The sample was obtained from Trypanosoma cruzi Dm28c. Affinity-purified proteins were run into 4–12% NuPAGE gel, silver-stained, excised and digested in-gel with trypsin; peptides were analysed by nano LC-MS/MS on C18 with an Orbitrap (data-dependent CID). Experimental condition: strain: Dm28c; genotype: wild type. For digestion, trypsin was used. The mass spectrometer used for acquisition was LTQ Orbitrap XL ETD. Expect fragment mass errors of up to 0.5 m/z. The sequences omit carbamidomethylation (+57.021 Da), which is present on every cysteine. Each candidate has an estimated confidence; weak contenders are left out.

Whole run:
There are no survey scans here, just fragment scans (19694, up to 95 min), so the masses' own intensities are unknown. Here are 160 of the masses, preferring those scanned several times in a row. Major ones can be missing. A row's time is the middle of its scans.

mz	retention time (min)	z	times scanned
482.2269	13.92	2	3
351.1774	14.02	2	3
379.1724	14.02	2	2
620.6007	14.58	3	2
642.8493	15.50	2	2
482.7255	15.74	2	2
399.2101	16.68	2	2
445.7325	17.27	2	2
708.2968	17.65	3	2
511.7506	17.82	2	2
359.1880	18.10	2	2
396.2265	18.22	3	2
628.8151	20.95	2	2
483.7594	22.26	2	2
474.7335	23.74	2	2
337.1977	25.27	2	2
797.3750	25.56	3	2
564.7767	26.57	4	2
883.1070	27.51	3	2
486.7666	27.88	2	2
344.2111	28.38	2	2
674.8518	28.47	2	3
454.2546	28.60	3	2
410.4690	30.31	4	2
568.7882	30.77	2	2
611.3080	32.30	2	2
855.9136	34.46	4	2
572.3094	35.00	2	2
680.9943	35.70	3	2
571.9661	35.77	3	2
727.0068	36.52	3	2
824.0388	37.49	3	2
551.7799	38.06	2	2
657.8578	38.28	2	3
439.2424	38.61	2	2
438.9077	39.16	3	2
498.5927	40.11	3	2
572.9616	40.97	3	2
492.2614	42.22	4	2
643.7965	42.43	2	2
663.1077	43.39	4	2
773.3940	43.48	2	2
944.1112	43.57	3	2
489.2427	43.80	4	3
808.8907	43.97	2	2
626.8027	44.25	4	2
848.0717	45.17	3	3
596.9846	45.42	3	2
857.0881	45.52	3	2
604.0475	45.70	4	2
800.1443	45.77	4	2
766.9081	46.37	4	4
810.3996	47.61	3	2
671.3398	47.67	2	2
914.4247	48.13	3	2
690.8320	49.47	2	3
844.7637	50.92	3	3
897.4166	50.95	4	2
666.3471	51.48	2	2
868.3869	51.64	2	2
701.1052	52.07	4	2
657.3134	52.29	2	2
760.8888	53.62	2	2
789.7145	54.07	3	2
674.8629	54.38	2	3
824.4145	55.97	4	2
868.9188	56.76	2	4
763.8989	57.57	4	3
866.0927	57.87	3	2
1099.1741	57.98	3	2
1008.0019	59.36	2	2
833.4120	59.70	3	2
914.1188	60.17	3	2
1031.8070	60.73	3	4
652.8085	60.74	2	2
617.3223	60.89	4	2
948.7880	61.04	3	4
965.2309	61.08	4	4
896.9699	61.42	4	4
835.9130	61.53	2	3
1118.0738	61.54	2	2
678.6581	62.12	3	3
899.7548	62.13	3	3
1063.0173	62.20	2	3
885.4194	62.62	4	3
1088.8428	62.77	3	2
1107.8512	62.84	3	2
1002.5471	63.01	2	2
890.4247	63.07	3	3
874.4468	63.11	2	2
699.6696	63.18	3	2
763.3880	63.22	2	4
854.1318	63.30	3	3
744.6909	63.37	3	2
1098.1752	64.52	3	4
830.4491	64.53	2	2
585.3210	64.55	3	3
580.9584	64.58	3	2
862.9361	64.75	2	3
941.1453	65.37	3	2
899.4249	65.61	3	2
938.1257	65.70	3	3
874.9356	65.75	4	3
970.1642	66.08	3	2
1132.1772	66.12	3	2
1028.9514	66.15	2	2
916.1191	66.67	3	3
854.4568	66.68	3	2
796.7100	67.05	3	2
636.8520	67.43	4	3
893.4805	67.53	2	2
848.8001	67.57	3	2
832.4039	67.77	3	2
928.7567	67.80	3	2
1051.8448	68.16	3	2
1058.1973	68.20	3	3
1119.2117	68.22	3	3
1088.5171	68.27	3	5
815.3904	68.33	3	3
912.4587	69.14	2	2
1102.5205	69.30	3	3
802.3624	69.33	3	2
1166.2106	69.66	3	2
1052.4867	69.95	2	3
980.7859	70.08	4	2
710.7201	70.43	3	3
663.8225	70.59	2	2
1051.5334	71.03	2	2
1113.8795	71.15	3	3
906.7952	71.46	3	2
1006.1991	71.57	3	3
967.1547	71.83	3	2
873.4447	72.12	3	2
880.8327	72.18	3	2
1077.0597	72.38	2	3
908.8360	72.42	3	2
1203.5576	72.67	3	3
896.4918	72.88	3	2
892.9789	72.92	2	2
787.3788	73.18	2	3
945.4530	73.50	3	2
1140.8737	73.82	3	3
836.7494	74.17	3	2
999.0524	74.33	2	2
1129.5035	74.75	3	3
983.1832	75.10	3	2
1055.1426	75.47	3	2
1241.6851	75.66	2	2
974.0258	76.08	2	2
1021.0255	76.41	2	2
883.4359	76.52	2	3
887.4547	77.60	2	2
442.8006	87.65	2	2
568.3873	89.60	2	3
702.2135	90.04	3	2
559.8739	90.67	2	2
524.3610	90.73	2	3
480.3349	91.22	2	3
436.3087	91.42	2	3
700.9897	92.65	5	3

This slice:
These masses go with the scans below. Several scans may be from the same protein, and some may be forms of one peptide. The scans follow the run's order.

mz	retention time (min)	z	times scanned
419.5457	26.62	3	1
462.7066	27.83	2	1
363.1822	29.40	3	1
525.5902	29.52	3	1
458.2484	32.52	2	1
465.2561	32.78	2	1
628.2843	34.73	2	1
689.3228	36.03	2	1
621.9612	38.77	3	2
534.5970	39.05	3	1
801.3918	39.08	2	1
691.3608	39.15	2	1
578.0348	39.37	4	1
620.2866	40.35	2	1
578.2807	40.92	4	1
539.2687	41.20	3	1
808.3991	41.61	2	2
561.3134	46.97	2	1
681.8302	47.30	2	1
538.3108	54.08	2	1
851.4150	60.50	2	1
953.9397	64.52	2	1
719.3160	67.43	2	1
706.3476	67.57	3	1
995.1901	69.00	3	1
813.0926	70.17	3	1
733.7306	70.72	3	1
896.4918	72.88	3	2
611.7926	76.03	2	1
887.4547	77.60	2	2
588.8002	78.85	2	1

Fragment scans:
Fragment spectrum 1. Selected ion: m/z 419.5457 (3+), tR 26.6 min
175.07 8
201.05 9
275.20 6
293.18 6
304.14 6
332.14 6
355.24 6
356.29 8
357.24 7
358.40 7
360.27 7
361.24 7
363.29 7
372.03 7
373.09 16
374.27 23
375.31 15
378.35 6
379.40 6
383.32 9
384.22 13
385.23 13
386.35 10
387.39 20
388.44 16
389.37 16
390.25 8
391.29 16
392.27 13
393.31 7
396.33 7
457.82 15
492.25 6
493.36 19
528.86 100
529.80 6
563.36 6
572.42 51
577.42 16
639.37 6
Peptide: LSAAVSEASHER - high
Explained peaks: y10++ at 528.86, y11++ at 572.42, y9++ at 493.36, y8++ at 457.82, b2 at 201.05, y1 at 175.07, y2 at 304.14

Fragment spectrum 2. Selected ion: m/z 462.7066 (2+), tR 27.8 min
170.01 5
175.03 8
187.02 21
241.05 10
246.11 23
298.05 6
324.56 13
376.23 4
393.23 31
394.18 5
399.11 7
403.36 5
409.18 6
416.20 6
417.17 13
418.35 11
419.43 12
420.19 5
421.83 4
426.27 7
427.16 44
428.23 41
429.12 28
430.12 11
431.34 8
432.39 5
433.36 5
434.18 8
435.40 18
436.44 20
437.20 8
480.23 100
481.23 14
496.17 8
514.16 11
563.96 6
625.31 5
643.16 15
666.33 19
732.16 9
Peptide: EEGESFAR - high
Explained peaks: y4 at 480.23, b4-H2O at 427.16, y3 at 393.23, y2 at 246.11, y6 at 666.33, y4 isotope at 481.23, a4 at 417.17, b5-H2O at 514.16, b2-H2O at 241.05, y1 at 175.03, b3-H2O at 298.05, y3 isotope at 394.18, y3-NH3 at 376.23

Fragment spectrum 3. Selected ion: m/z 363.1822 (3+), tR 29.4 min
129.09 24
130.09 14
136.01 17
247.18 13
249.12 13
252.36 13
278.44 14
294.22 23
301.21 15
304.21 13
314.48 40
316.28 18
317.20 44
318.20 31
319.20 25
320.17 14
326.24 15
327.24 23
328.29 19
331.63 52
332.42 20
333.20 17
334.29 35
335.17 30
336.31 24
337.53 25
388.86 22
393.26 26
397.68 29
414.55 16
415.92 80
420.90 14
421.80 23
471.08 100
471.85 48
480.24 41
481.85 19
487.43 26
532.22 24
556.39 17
Peptide: [Acetyl]-SQHHYVFK - high
Explained peaks: b7++ at 471.08, y6++ at 415.92, y7++ at 480.24, b6++ at 397.68, y3 at 393.26, y1-H2O at 129.09, b4 at 532.22, y2 at 294.22, Imm-Y at 136.01, y4 at 556.39

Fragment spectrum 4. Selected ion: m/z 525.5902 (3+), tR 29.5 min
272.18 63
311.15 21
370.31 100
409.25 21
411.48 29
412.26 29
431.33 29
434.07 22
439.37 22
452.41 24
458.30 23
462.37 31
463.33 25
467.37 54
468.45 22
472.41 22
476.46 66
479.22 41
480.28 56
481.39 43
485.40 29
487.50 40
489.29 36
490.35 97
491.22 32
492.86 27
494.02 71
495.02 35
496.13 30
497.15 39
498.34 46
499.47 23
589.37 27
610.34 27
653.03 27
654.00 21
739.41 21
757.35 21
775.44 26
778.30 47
Peptide: DHQQYKDAVDTVR - medium
Explained peaks: y4 at 490.35, b8++ at 494.02, y12+++ at 487.50, y4 isotope at 491.22, y11-H2O++ at 653.03, y5 at 589.37, y7 at 775.44, y8++ at 452.41, b7++ at 458.30

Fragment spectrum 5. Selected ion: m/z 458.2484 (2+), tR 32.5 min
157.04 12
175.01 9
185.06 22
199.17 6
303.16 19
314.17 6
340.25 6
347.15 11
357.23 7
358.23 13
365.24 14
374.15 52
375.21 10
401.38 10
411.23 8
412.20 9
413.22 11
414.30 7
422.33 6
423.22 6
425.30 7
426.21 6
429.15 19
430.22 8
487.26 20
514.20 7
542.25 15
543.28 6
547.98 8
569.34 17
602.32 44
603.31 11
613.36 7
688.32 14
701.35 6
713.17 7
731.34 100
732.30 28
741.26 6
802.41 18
Peptide: LAEDLAQR - high
Explained peaks: y6 at 731.34, y3 at 374.15, y5 at 602.32, y6 isotope at 732.30, b2 at 185.06, y4 at 487.26, y2 at 303.16, b4 at 429.15, y7 at 802.41, b5 at 542.25, y1-H2O or a2 at 157.04, y5 isotope at 603.31, y3 isotope at 375.21, y1 at 175.01, b4-H2O at 411.23, b6 at 613.36, a5 at 514.20, b7 at 741.26, b5 isotope at 543.28, b3 at 314.17

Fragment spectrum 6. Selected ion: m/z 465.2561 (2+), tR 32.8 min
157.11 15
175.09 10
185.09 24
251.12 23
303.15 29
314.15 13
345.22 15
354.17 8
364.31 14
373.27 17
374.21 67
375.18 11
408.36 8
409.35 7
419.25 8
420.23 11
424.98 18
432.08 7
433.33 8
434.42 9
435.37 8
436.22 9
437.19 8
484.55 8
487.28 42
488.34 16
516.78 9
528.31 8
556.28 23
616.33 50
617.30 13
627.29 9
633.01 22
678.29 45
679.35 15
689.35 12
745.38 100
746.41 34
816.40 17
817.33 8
Peptide: LAEELAQR - high
Explained peaks: y6 at 745.38, y3 at 374.21, y5 at 616.33, y4 at 487.28, y6 isotope at 746.41, y2 at 303.15, b2 at 185.09, b5 at 556.28, y7 at 816.40, y6++ at 373.27, y4 isotope at 488.34, a2 or y1-H2O at 157.11, b3 at 314.15, y5 isotope at 617.30, y3 isotope at 375.18, y1 at 175.09, b6 at 627.29, a5 at 528.31, y7 isotope at 817.33

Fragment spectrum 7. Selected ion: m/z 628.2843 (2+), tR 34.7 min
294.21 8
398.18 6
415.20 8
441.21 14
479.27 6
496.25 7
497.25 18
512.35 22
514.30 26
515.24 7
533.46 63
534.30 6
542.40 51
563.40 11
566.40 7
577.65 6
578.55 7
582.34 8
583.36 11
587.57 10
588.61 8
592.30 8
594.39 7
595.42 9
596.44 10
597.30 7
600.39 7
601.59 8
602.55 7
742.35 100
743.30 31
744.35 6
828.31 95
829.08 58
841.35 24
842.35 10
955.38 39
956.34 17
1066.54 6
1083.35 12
Peptide: TAQNVDDAFM[Oxidation]K - high
Explained peaks: y6 at 742.35, y9-H2O++ at 533.46, y9++ at 542.40, y8 at 955.38, y6 isotope at 743.30, b5 at 514.30, y7 at 841.35, y4 at 512.35, b5-NH3 at 497.25, y8 isotope at 956.34, y3 at 441.21, y9 at 1083.35, y7 isotope at 842.35, b4 at 415.20, y2 at 294.21, b5-H2O at 496.25, b5 isotope at 515.24, y9-NH3 at 1066.54, b7 at 744.35, b4-NH3 at 398.18

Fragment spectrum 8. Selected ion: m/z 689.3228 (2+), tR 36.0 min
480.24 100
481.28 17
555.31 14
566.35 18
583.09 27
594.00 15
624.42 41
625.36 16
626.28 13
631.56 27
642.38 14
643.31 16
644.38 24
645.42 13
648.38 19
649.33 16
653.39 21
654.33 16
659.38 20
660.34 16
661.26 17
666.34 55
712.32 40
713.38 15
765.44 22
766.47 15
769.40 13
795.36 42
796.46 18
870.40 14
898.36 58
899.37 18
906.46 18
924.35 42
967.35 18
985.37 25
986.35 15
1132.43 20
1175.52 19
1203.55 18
Peptide: [Gln->pyro-Glu]-QVSREEGESFAR - high
Explained peaks: y4 at 480.24, b8 at 898.36, y6 at 666.34, y7 at 795.36, y8 at 924.35, b6 at 712.32, b9 at 985.37, b10 at 1132.43, a11 at 1175.52, b9-H2O at 967.35, b11 at 1203.55, b8 isotope at 899.37, y7 isotope at 796.46, y4 isotope at 481.28, b6 isotope at 713.38, b9 isotope at 986.35, a5 at 555.31, a8 at 870.40, b7 at 769.40

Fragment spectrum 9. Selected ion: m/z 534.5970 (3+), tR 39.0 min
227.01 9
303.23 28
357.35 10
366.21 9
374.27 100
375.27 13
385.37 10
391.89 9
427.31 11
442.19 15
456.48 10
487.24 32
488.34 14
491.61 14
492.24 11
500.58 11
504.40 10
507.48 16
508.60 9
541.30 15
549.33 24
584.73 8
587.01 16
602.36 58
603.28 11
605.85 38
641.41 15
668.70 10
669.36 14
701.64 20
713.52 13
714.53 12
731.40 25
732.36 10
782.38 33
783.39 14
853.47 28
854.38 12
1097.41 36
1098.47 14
Against scan 5, this peptide measures about 686.29 Da heavier. Shared peaks include scan 5's y2, y3, y4, y5 and y6.
Peptide: EADNEKLAEDLAQR - high
Explained peaks: y3 at 374.27, y5 at 602.36, b11-H2O++ at 605.85, b7-H2O at 782.38, y4 at 487.24, y2 at 303.23, b8-H2O at 853.47, y6 at 731.40, b10-H2O++ at 549.33, y12++ at 701.64, y10++ at 587.01, b12-H2O++ at 641.41, b5-H2O at 541.30, b6-H2O at 669.36, b7-H2O isotope at 783.39, y4 isotope at 488.34, y3 isotope at 375.27, b8-H2O isotope at 854.38, y5 isotope at 603.28, b8-H2O++ at 427.31, y6 isotope at 732.36, b7-H2O++ or y10+++ at 391.89, y6++ at 366.21

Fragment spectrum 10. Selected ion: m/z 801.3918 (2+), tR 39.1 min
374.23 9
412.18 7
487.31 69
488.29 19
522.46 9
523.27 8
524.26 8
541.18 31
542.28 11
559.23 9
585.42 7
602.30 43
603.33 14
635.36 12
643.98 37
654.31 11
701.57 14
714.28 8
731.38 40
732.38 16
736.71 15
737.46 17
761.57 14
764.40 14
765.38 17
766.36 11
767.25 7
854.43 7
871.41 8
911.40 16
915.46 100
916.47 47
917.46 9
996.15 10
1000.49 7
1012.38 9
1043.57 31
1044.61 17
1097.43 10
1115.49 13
Same neutral mass as scan 9, in a different charge state and at about the same time. Shared peaks include scan 9's y3, y4, y5, y6 and y12++.
Peptide: EADNEKLAEDLAQR - high
Explained peaks: y8 at 915.46, y4 at 487.31, y8 isotope at 916.47, y5 at 602.30, y6 at 731.38, y11++ at 643.98, y9 at 1043.57, b5-H2O at 541.18, y4 isotope at 488.29, y9 isotope at 1044.61, y6 isotope at 732.38, y12++ at 701.57, y5 isotope at 603.33, b10 at 1115.49, b5-H2O isotope at 542.28, b10-H2O at 1097.43, y9++ at 522.46, y3 at 374.23, b5 at 559.23, b8 at 871.41, b4-H2O at 412.18, y5-NH3 at 585.42, b8-NH3 at 854.43, b9 at 1000.49

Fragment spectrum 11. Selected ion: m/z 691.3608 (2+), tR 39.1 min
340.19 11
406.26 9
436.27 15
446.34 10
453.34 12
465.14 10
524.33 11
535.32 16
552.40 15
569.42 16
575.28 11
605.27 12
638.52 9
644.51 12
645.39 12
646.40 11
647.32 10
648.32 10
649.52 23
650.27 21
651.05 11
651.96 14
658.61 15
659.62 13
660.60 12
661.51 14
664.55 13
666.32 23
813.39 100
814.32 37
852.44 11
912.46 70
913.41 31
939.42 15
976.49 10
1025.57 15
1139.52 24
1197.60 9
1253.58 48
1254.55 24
Peptide: KNNLVFMETSAK - high
Explained peaks: y7 at 813.39, y8 at 912.46, y11 at 1253.58, y7 isotope at 814.32, y8 isotope at 913.41, y11 isotope at 1254.55, y10 at 1139.52, y6 at 666.32, y5 at 535.32, b5 at 569.42, y9 at 1025.57, b5-NH3 at 552.40, b4-NH3 at 453.34, b3-NH3 at 340.19, b8 at 976.49, y4 at 406.26

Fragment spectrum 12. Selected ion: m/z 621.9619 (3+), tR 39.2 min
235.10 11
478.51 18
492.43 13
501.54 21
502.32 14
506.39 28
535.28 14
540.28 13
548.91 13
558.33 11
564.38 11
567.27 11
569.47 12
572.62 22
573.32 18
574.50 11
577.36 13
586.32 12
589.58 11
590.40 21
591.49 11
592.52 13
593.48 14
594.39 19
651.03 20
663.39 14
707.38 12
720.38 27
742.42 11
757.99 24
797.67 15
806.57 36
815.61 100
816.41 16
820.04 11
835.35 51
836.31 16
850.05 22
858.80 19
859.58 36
Peptide: FSDTLNHTIDGGATDATK - high
Explained peaks: y16++ at 815.61, y9 at 835.35, y16-H2O++ at 806.57, b17++ at 859.58, b9-H2O++ at 506.39, y8 at 720.38, y15++ at 757.99, y13++ at 651.03, y9 isotope at 836.31, y7 at 663.39, y5 at 535.28, b2 at 235.10

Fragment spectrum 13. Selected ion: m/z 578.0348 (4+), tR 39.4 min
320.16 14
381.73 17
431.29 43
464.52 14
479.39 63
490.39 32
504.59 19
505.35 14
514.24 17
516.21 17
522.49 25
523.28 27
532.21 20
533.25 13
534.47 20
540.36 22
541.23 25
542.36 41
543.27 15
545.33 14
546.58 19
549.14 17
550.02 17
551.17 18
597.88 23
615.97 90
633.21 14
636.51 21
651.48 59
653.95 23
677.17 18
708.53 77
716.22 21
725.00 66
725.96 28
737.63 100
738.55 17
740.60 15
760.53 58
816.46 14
Peptide: VSSEHHIAFADASPFGNGRPGR - high
Explained peaks: y21+++ at 737.63, y12++ at 615.97, y20+++ at 708.53, y14++ at 725.00, y9++ at 479.39, y13++ at 651.48, y15++ at 760.53, y5 at 542.36, b11++ at 597.88, b5 or b10++ at 540.36, b13++ or b6 at 677.17, y5 isotope at 543.27, b12++ at 633.21

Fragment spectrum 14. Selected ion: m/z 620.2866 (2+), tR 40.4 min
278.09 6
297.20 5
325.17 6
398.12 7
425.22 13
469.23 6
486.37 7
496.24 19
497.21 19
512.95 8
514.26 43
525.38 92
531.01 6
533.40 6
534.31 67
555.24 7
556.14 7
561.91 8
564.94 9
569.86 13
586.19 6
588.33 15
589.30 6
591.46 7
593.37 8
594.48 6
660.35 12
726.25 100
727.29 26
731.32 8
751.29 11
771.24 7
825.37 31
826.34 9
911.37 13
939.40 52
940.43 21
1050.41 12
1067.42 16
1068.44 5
Relative to scan 7, this peptide measures about 16.00 Da lighter. Recurring here: scan 7's b5. Moved by the same mass: that scan's y2 to 278.09, y3 to 425.22, y4 to 496.24, y6 to 726.25, y7 to 825.37.
Peptide: TAQNVDDAFMK - high
Explained peaks: y6 at 726.25, y9-H2O++ at 525.38, y9++ at 534.31, y8 at 939.40, b5 at 514.26, y7 at 825.37, y8 isotope at 940.43, y4 at 496.24, y9 at 1067.42, y3 at 425.22, y10++ at 569.86, y9-NH3 at 1050.41, y7 isotope at 826.34, b4-NH3 at 398.12, y2 at 278.09, y5-H2O++ at 297.20, y9 isotope at 1068.44

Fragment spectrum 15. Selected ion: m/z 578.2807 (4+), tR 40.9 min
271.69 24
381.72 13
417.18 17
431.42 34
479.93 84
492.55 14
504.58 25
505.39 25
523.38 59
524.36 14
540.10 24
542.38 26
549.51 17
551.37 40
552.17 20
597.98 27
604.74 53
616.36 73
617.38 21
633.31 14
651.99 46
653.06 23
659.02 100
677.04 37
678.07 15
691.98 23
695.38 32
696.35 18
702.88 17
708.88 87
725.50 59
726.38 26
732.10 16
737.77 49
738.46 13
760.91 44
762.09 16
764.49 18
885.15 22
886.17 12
Compared with scan 13, this peptide measures about 0.98 Da heavier. Recurring here: that scan's b11++, b12++, y5, y12++, y15++, y20+++ and y21+++.
Peptide: VSSEHHIAFADASPFGN[Deamidated]GRPGR - fairly high
Explained peaks: y20+++ at 708.88, y9++ at 479.93, y12++ at 616.36, y10++ at 523.38, y14++ or b14++ at 725.50, y21+++ at 737.77, y13++ at 651.99, y15++ at 760.91, b13++ or b6 at 677.04, b8++ or y8++ at 431.42, b11++ at 597.98, y5 at 542.38, b9++ at 504.58, b5 at 540.10, y5++ at 271.69, b17++ at 885.15, b12++ at 633.31

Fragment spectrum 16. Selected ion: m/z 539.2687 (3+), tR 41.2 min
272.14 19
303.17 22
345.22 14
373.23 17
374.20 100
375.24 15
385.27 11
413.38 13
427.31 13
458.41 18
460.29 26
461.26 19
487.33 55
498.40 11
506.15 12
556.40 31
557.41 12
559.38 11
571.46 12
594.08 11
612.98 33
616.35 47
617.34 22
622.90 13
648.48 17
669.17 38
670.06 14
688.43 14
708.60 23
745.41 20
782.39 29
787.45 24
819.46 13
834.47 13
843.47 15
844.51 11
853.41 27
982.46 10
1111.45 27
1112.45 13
Against scan 6, the neutral mass is about 686.29 Da heavier. Shared peaks include that scan's y2, y3, y4, y5, y6 and y6++.
Peptide: EADNEKLAEELAQR - high
Explained peaks: y3 at 374.20, y4 at 487.33, y5 at 616.35, b11-H2O++ at 612.98, b10-H2O++ at 556.40, b7-H2O at 782.39, b8-H2O at 853.41, b10-H2O at 1111.45, y12++ at 708.60, y2 at 303.17, y5 isotope at 617.34, y6 at 745.41, y6++ at 373.23, b12-H2O++ at 648.48, y3 isotope at 375.24, b8-H2O++ at 427.31, b10-H2O isotope at 1112.45, y10++ at 594.08, b9-H2O at 982.46

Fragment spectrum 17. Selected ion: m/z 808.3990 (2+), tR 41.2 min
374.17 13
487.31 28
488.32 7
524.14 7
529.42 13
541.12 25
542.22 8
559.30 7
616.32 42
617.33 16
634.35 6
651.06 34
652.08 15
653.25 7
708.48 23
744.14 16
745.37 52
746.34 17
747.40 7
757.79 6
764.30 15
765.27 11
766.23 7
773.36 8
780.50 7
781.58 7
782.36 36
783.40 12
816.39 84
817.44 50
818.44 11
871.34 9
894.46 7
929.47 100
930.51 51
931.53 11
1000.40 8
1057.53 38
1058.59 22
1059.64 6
Same neutral mass as scan 16, at another charge and at about the same time. The peaks in common include that scan's y3, y4, y5, y6 and y12++.
Peptide: EADNEKLAEELAQR - high
Explained peaks: y8 at 929.47, y7 at 816.39, y6 at 745.37, y8 isotope at 930.51, y7 isotope at 817.44, y5 at 616.32, y9 at 1057.53, b7-H2O at 782.36, y11++ at 651.06, y4 at 487.31, b5-H2O at 541.12, y12++ at 708.48, y9 isotope at 1058.59, y6 isotope at 746.34, y5 isotope at 617.33, y13++ at 744.14, y3 at 374.17, y9++ at 529.42, b7-H2O isotope at 783.40, b8 at 871.34, b9 at 1000.40, y4 isotope at 488.32, b5 at 559.30

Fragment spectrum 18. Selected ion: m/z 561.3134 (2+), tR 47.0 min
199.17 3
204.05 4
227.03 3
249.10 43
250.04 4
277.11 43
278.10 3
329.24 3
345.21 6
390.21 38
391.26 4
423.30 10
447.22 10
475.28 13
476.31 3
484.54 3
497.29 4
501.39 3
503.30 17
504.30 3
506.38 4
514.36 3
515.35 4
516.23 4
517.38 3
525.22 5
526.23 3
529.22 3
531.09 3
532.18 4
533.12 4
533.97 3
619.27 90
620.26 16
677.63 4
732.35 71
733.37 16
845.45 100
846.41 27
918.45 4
Peptide: YIIIGDSGVGK - high
Explained peaks: y9 at 845.45, y7 at 619.27, y8 at 732.35, a2 at 249.10, b2 at 277.11, b3 at 390.21, y9 isotope at 846.41, b4 at 503.30, y7 isotope at 620.26, y8 isotope at 733.37, a4 at 475.28, y5 at 447.22, y9++ at 423.30, b3 isotope at 391.26, b9 at 918.45, y2 at 204.05, b4 isotope at 504.30

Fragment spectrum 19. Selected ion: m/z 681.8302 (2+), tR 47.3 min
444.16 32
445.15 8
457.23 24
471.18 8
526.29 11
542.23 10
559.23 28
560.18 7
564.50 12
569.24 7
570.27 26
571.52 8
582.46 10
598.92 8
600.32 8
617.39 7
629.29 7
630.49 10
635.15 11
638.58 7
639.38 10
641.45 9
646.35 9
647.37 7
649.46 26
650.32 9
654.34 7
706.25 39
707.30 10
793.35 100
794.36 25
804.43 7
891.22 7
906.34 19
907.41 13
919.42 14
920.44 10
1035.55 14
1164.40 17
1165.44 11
Peptide: VVEEISFDGPDR - high
Explained peaks: y7 at 793.35, y6 at 706.25, y4 at 444.16, y5 at 559.23, b5 at 570.27, y7 isotope at 794.36, b4 at 457.23, y8 at 906.34, y10 at 1164.40, y9 at 1035.55, b8 at 919.42, y8 isotope at 907.41, y10 isotope at 1165.44, b8 isotope at 920.44, y6 isotope at 707.30, y5-NH3 or a5 at 542.23, b6-H2O at 639.38, y4 isotope at 445.15, b7 at 804.43, y5 isotope at 560.18, a6 at 629.29

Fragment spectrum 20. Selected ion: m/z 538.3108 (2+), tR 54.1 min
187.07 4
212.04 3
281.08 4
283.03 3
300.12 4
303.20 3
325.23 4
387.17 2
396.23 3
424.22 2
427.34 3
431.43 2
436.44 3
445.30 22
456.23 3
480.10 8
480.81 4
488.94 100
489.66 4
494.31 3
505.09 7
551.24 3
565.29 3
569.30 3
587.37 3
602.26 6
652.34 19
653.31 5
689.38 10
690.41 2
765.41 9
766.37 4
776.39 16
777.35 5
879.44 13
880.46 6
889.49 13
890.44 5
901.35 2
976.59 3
Peptide: VPNLSAFSLK - high
Explained peaks: y9++ at 488.94, y6 at 652.34, y8 at 879.44, y7 at 765.41, y8 isotope at 880.46, y6 isotope at 653.31, y7 isotope at 766.37, y9 at 976.59, y4 at 494.31, a4 at 396.23, b4 at 424.22

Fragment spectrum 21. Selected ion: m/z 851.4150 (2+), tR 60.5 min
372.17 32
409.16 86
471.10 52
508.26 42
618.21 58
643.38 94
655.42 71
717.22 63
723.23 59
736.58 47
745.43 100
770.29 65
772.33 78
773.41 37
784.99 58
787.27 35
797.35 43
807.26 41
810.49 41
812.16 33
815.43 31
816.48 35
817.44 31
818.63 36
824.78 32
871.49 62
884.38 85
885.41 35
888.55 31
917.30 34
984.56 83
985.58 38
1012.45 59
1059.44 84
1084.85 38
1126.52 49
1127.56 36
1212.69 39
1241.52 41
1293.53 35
Peptide: VLTFDNQNDFVSFR - high
Explained peaks: y12++ at 745.43, y3 at 409.16, y7 at 884.38, y5 at 655.42, y6 at 770.29, y8 at 1012.45, y9 at 1126.52, y4 at 508.26, y10 at 1241.52, y9 isotope at 1127.56, b11 at 1293.53, y7 isotope at 885.41

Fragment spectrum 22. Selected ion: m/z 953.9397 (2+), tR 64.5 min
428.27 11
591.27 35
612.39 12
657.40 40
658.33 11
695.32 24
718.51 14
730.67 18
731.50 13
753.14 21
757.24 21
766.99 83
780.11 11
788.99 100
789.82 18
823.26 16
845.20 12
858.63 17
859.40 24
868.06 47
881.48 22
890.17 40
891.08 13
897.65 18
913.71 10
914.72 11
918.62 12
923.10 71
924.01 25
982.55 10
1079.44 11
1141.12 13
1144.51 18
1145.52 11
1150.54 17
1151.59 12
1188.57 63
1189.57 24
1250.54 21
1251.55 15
Peptide: none found

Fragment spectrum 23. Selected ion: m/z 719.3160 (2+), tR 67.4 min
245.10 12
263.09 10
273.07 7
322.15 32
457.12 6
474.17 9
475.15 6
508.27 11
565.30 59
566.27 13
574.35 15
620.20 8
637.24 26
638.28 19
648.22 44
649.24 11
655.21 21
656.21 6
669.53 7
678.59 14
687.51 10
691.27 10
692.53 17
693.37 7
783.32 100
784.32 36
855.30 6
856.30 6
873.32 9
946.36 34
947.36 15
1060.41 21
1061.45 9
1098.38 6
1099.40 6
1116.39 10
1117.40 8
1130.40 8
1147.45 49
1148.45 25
Peptide: SCM[Oxidation]LFAEHAAER - fairly high
Explained peaks: y7 at 783.32, y5-H2O at 565.30, y7 isotope at 784.32, b5-H2O at 637.24, b5 at 655.21, b4 at 508.27, b10-H2O at 1116.39, b10-H2O isotope at 1117.40, b7 at 855.30, b5 isotope at 656.21

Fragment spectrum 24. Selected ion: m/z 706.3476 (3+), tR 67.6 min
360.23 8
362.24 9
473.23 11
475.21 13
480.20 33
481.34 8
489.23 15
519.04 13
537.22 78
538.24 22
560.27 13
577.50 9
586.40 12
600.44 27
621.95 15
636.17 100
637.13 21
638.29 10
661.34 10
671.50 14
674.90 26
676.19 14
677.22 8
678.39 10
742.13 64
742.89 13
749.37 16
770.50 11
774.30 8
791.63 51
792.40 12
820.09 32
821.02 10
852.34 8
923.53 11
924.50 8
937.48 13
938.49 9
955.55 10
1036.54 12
Peptide: NGM[Oxidation]TGPISGNNIPTEQTNKK - low
Explained peaks: y5-H2O or y17+++ at 600.44, b8 at 774.30

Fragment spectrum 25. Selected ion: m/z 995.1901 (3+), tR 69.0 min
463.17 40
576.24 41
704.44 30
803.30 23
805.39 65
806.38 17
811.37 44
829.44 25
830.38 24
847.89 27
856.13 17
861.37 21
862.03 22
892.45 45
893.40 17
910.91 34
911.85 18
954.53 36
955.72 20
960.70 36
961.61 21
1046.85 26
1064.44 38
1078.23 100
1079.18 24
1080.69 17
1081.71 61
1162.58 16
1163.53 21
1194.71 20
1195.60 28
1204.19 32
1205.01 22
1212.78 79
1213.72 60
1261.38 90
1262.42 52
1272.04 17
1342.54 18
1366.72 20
Peptide: LTVVFPTAPNPSPSELAVVATSTQLCQR - fairly high
Explained peaks: y20++ at 1078.23, b25++ at 1261.38, y23++ at 1212.78, y6 at 805.39, y7 at 892.45, y4 at 576.24, y3 at 463.17, y9 at 1064.44, b19++ at 960.70, b18++ at 910.91, y5 at 704.44, b24-H2O++ at 1195.60, b21++ at 1046.85, b8 at 829.44, y10 at 1163.53, b17++ at 861.37, y6 isotope at 806.38, y7 isotope at 893.40

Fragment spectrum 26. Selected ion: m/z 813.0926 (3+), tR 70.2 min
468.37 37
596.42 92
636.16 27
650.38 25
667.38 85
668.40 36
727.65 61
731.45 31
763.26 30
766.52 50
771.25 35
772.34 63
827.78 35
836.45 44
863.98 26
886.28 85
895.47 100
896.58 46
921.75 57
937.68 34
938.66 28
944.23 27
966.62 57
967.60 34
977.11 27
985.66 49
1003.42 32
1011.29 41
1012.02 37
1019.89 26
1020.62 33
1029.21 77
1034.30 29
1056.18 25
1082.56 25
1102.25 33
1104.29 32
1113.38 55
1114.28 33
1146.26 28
Peptide: LVDAPTNLLNTATFAEVAQSYAK - fairly high
Explained peaks: y8 at 895.47, y5 at 596.42, b17++ at 886.28, y6 at 667.38, b20++ at 1029.21, b15++ at 772.34, b14-H2O++ at 727.65, b18++ at 921.75, y9 at 966.62, y21++ at 1113.38, y7 at 766.52, b19++ at 985.66, y8 isotope at 896.58, b16++ at 836.45, y4 at 468.37, y6 isotope at 668.40, b9 at 937.68, y9 isotope at 967.60, b15-H2O++ at 763.26, b22++ at 1146.26, y19++ or b20-H2O++ at 1019.89, y16++ at 863.98, y6-NH3 at 650.38

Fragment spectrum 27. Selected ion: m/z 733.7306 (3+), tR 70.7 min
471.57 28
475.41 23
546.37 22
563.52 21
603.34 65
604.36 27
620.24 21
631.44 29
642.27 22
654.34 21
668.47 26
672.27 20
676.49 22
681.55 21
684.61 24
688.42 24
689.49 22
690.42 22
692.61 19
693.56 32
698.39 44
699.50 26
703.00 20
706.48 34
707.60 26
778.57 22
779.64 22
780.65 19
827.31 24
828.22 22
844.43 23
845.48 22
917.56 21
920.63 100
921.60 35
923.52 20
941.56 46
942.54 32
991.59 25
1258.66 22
Peptide: TAAGEGVFIAIDLPGALGAAQTR - fairly high
Explained peaks: y6 at 603.34, y10 at 941.56, y10 isotope at 942.54, y10++ at 471.57, y6 isotope at 604.36, y9 at 844.43, y4 at 475.41, y13++ at 642.27, y5 at 546.37, b13 at 1258.66, b10 at 917.56, y10-H2O at 923.52

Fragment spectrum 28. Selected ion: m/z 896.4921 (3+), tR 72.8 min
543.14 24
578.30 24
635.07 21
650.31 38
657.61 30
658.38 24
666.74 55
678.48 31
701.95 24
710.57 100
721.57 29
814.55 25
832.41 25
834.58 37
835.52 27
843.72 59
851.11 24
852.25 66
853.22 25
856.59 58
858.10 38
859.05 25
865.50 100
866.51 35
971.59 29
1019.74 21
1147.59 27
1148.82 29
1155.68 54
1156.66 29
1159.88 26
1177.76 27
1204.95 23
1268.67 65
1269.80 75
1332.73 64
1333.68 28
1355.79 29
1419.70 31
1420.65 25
Peptide: YVAPVNTIILAISPANTDLATSSSLR - fairly high
Explained peaks: y14++ at 710.57, b12 at 1268.67, y13 at 1332.73, y13++ at 666.74, b11 at 1155.68, y6 at 650.31, y8 at 834.58, b13++ at 678.48, y14 at 1419.70, b9 at 971.59, b11 isotope at 1156.66, y7 at 721.57, b13 at 1355.79, y13 isotope at 1333.68, y11-NH3 at 1147.59, y23++ at 1177.76, y14 isotope at 1420.65, b11++ at 578.30, b12++ at 635.07, b20++ at 1019.74

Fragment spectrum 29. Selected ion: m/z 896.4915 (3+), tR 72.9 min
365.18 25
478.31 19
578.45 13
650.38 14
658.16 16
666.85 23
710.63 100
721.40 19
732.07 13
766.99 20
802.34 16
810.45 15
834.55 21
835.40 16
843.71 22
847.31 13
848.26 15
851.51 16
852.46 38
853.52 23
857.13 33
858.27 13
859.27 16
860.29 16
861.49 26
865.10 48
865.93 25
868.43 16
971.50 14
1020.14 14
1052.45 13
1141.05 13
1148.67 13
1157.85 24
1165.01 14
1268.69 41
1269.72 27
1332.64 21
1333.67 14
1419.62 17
The same precursor as scan 28 and at about the same time. The peaks in common include scan 28's b12, y6, y7, y8, y13, y13++, y14 and y14++.
Peptide: YVAPVNTIILAISPANTDLATSSSLR - fairly high
Explained peaks: y14++ at 710.63, b12 at 1268.69, b12 isotope at 1269.72, y13++ at 666.85, y13 at 1332.64, y8 at 834.55, y15++ at 766.99, y7 at 721.40, y14 at 1419.62, y16++ at 802.34, y17++ at 859.27, b16-H2O++ at 810.45, b9 at 971.50, y6 at 650.38, y13 isotope at 1333.67, b11++ at 578.45

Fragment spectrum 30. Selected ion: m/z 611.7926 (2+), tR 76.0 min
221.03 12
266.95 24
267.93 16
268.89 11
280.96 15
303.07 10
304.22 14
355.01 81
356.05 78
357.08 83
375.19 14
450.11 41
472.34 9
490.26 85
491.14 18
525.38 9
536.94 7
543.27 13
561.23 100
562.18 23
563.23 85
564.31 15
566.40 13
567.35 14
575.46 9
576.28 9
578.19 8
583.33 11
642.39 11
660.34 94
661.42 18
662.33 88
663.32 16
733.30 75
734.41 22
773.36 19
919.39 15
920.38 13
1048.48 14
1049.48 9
Peptide: [Acetyl]-MEFLVADAER - high
Explained peaks: y5 at 561.23, y6 at 660.34, b5 at 662.33, b4 at 563.23, y4 at 490.26, b6 at 733.30, b3 at 450.11, y5 isotope at 562.18, b6 isotope at 734.41, y7 at 773.36, y6 isotope at 661.42, y4 isotope at 491.14, b5 isotope at 663.32, b4 isotope at 564.31, b8 at 919.39, y3 at 375.19, y2 at 304.22, b9 at 1048.48, y5-H2O at 543.27, y6-H2O at 642.39, b2 at 303.07, y9++ at 525.38, y9 at 1049.48

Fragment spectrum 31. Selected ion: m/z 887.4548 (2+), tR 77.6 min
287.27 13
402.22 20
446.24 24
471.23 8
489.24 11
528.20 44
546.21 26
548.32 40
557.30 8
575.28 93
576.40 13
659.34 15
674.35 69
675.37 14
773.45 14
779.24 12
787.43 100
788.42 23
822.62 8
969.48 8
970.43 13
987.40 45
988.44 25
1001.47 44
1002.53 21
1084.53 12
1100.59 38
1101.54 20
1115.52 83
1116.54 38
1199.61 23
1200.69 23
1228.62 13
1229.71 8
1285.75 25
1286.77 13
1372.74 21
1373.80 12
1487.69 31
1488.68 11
Peptide: no reliable match

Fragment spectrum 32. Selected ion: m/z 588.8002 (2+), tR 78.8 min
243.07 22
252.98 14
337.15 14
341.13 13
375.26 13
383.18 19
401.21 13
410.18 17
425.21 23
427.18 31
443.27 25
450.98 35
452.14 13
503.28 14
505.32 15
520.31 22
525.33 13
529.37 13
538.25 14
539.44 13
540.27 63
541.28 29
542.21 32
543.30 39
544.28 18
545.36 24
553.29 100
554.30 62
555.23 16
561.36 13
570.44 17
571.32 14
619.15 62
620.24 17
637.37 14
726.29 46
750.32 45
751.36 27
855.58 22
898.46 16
Peptide: [Gln->pyro-Glu]-QPIESVIFNF - high
Explained peaks: y4 at 540.27, y6 at 726.29, b7 at 750.32, y3 at 427.18, y4 isotope at 541.28, b7 isotope at 751.36, y3-NH3 at 410.18, b6 at 637.37, b5 at 538.25

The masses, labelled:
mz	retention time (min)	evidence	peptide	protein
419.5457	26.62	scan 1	LSAAVSEASHER	Putative R27-2 protein (A0A2V2V5P0)
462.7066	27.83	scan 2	EEGESFAR	Ras-related protein rab-2a (V5BBM5)
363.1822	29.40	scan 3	[Acetyl]-SQHHYVFK	Ras-related protein rab-2a (V5BBM5)
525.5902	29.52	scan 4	DHQQYKDAVDTVR (uncertain)	Cytochrome oxidase subunit VII (A0A2V2WIY0), if the peptide is right
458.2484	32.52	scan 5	LAEDLAQR	Putative R27-2 protein (A0A2V2V5P0)
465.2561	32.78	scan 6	LAEELAQR	Putative R27-2 protein (A0A2V2V5P0)
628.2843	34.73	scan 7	TAQNVDDAFM[Oxidation]K	Ras-related protein rab-2a (V5BBM5)
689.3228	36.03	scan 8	[Gln->pyro-Glu]-QVSREEGESFAR	Ras-related protein rab-2a (V5BBM5)
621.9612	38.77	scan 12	FSDTLNHTIDGGATDATK	Dynamin (V5DTS8)
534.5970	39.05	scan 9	EADNEKLAEDLAQR	Putative R27-2 protein (A0A2V2V5P0)
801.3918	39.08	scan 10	EADNEKLAEDLAQR	Putative R27-2 protein (A0A2V2V5P0)
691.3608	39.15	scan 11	KNNLVFMETSAK	Ras-related protein rab-2a (V5BBM5)
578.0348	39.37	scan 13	VSSEHHIAFADASPFGNGRPGR	Small ribosomal subunit protein uS4 (A0A7J6YHA1)
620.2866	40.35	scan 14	TAQNVDDAFMK	Ras-related protein rab-2a (V5BBM5)
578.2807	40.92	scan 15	VSSEHHIAFADASPFGN[Deamidated]GRPGR	Small ribosomal subunit protein uS4 (A0A7J6YHA1)
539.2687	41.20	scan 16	EADNEKLAEELAQR	Putative R27-2 protein (A0A2V2V5P0)
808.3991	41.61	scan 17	EADNEKLAEELAQR	Putative R27-2 protein (A0A2V2V5P0)
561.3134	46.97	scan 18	YIIIGDSGVGK	Ras-related protein rab-2a (V5BBM5)
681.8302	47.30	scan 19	VVEEISFDGPDR	Heat shock protein HslVU (V5BL31)
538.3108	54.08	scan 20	VPNLSAFSLK	Cytochrome oxidase subunit VII (A0A2V2WIY0)
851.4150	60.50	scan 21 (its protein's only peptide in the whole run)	VLTFDNQNDFVSFR	U3 small nuclear ribonucleoprotein (SnRNP) (V5BYY7) (rests on one peptide)
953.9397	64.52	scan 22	not assigned	-
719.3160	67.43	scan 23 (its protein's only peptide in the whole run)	SCM[Oxidation]LFAEHAAER	Putative kinesin (A0A2V2XMB1) (rests on one peptide)
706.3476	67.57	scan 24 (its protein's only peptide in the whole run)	NGM[Oxidation]TGPISGNNIPTEQTNKK (only a guess)	Putative mucin TcMUCII (A0A2V2X6U6), if the peptide is right (rests on one peptide)
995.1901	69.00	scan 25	LTVVFPTAPNPSPSELAVVATSTQLCQR	Aminopeptidase (V5BWE3)
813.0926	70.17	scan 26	LVDAPTNLLNTATFAEVAQSYAK	Aminopeptidase (V5BWE3)
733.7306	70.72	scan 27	TAAGEGVFIAIDLPGALGAAQTR	Heat shock protein HslVU (V5BL31)
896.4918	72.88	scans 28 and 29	YVAPVNTIILAISPANTDLATSSSLR	Dynamin (V5DTS8)
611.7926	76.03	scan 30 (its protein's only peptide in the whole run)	[Acetyl]-MEFLVADAER	Autophagy-related protein 24 (A0A2V2VNB6) (rests on one peptide)
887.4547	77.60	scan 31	not assigned	-
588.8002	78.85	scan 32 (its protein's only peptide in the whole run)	[Gln->pyro-Glu]-QPIESVIFNF	Uncharacterized protein (Q4CY99) (rests on one peptide)

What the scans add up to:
- Scans 1, 5, 6, 9, 10, 16 and 17: 5 peptides of Putative R27-2 protein (C4B63_58g145, A0A2V2V5P0). These scans cover residues 727-754 and 903-914 of its 1031 residues.
- Scans 2, 3, 7, 8, 11, 14 and 18: 6 peptides of Ras-related protein rab-2a (TCDM_14336, V5BBM5). These scans cover residues 2-20 and 129-163 of its 207 residues.
- Scans 12, 28 and 29: 2 peptides of Dynamin (TCDM_00247, V5DTS8). These scans cover residues 161-186 and 333-350 of its 653 residues.
- Scans 19 and 27: 2 peptides of Heat shock protein HslVU (TCDM_06442, V5BL31). These scans cover residues 217-239 and 433-444 of its 474 residues.
- Scans 25 and 26: 2 peptides of Aminopeptidase (TCDM_00653, V5BWE3). These scans cover residues 182-232 of its 520 residues.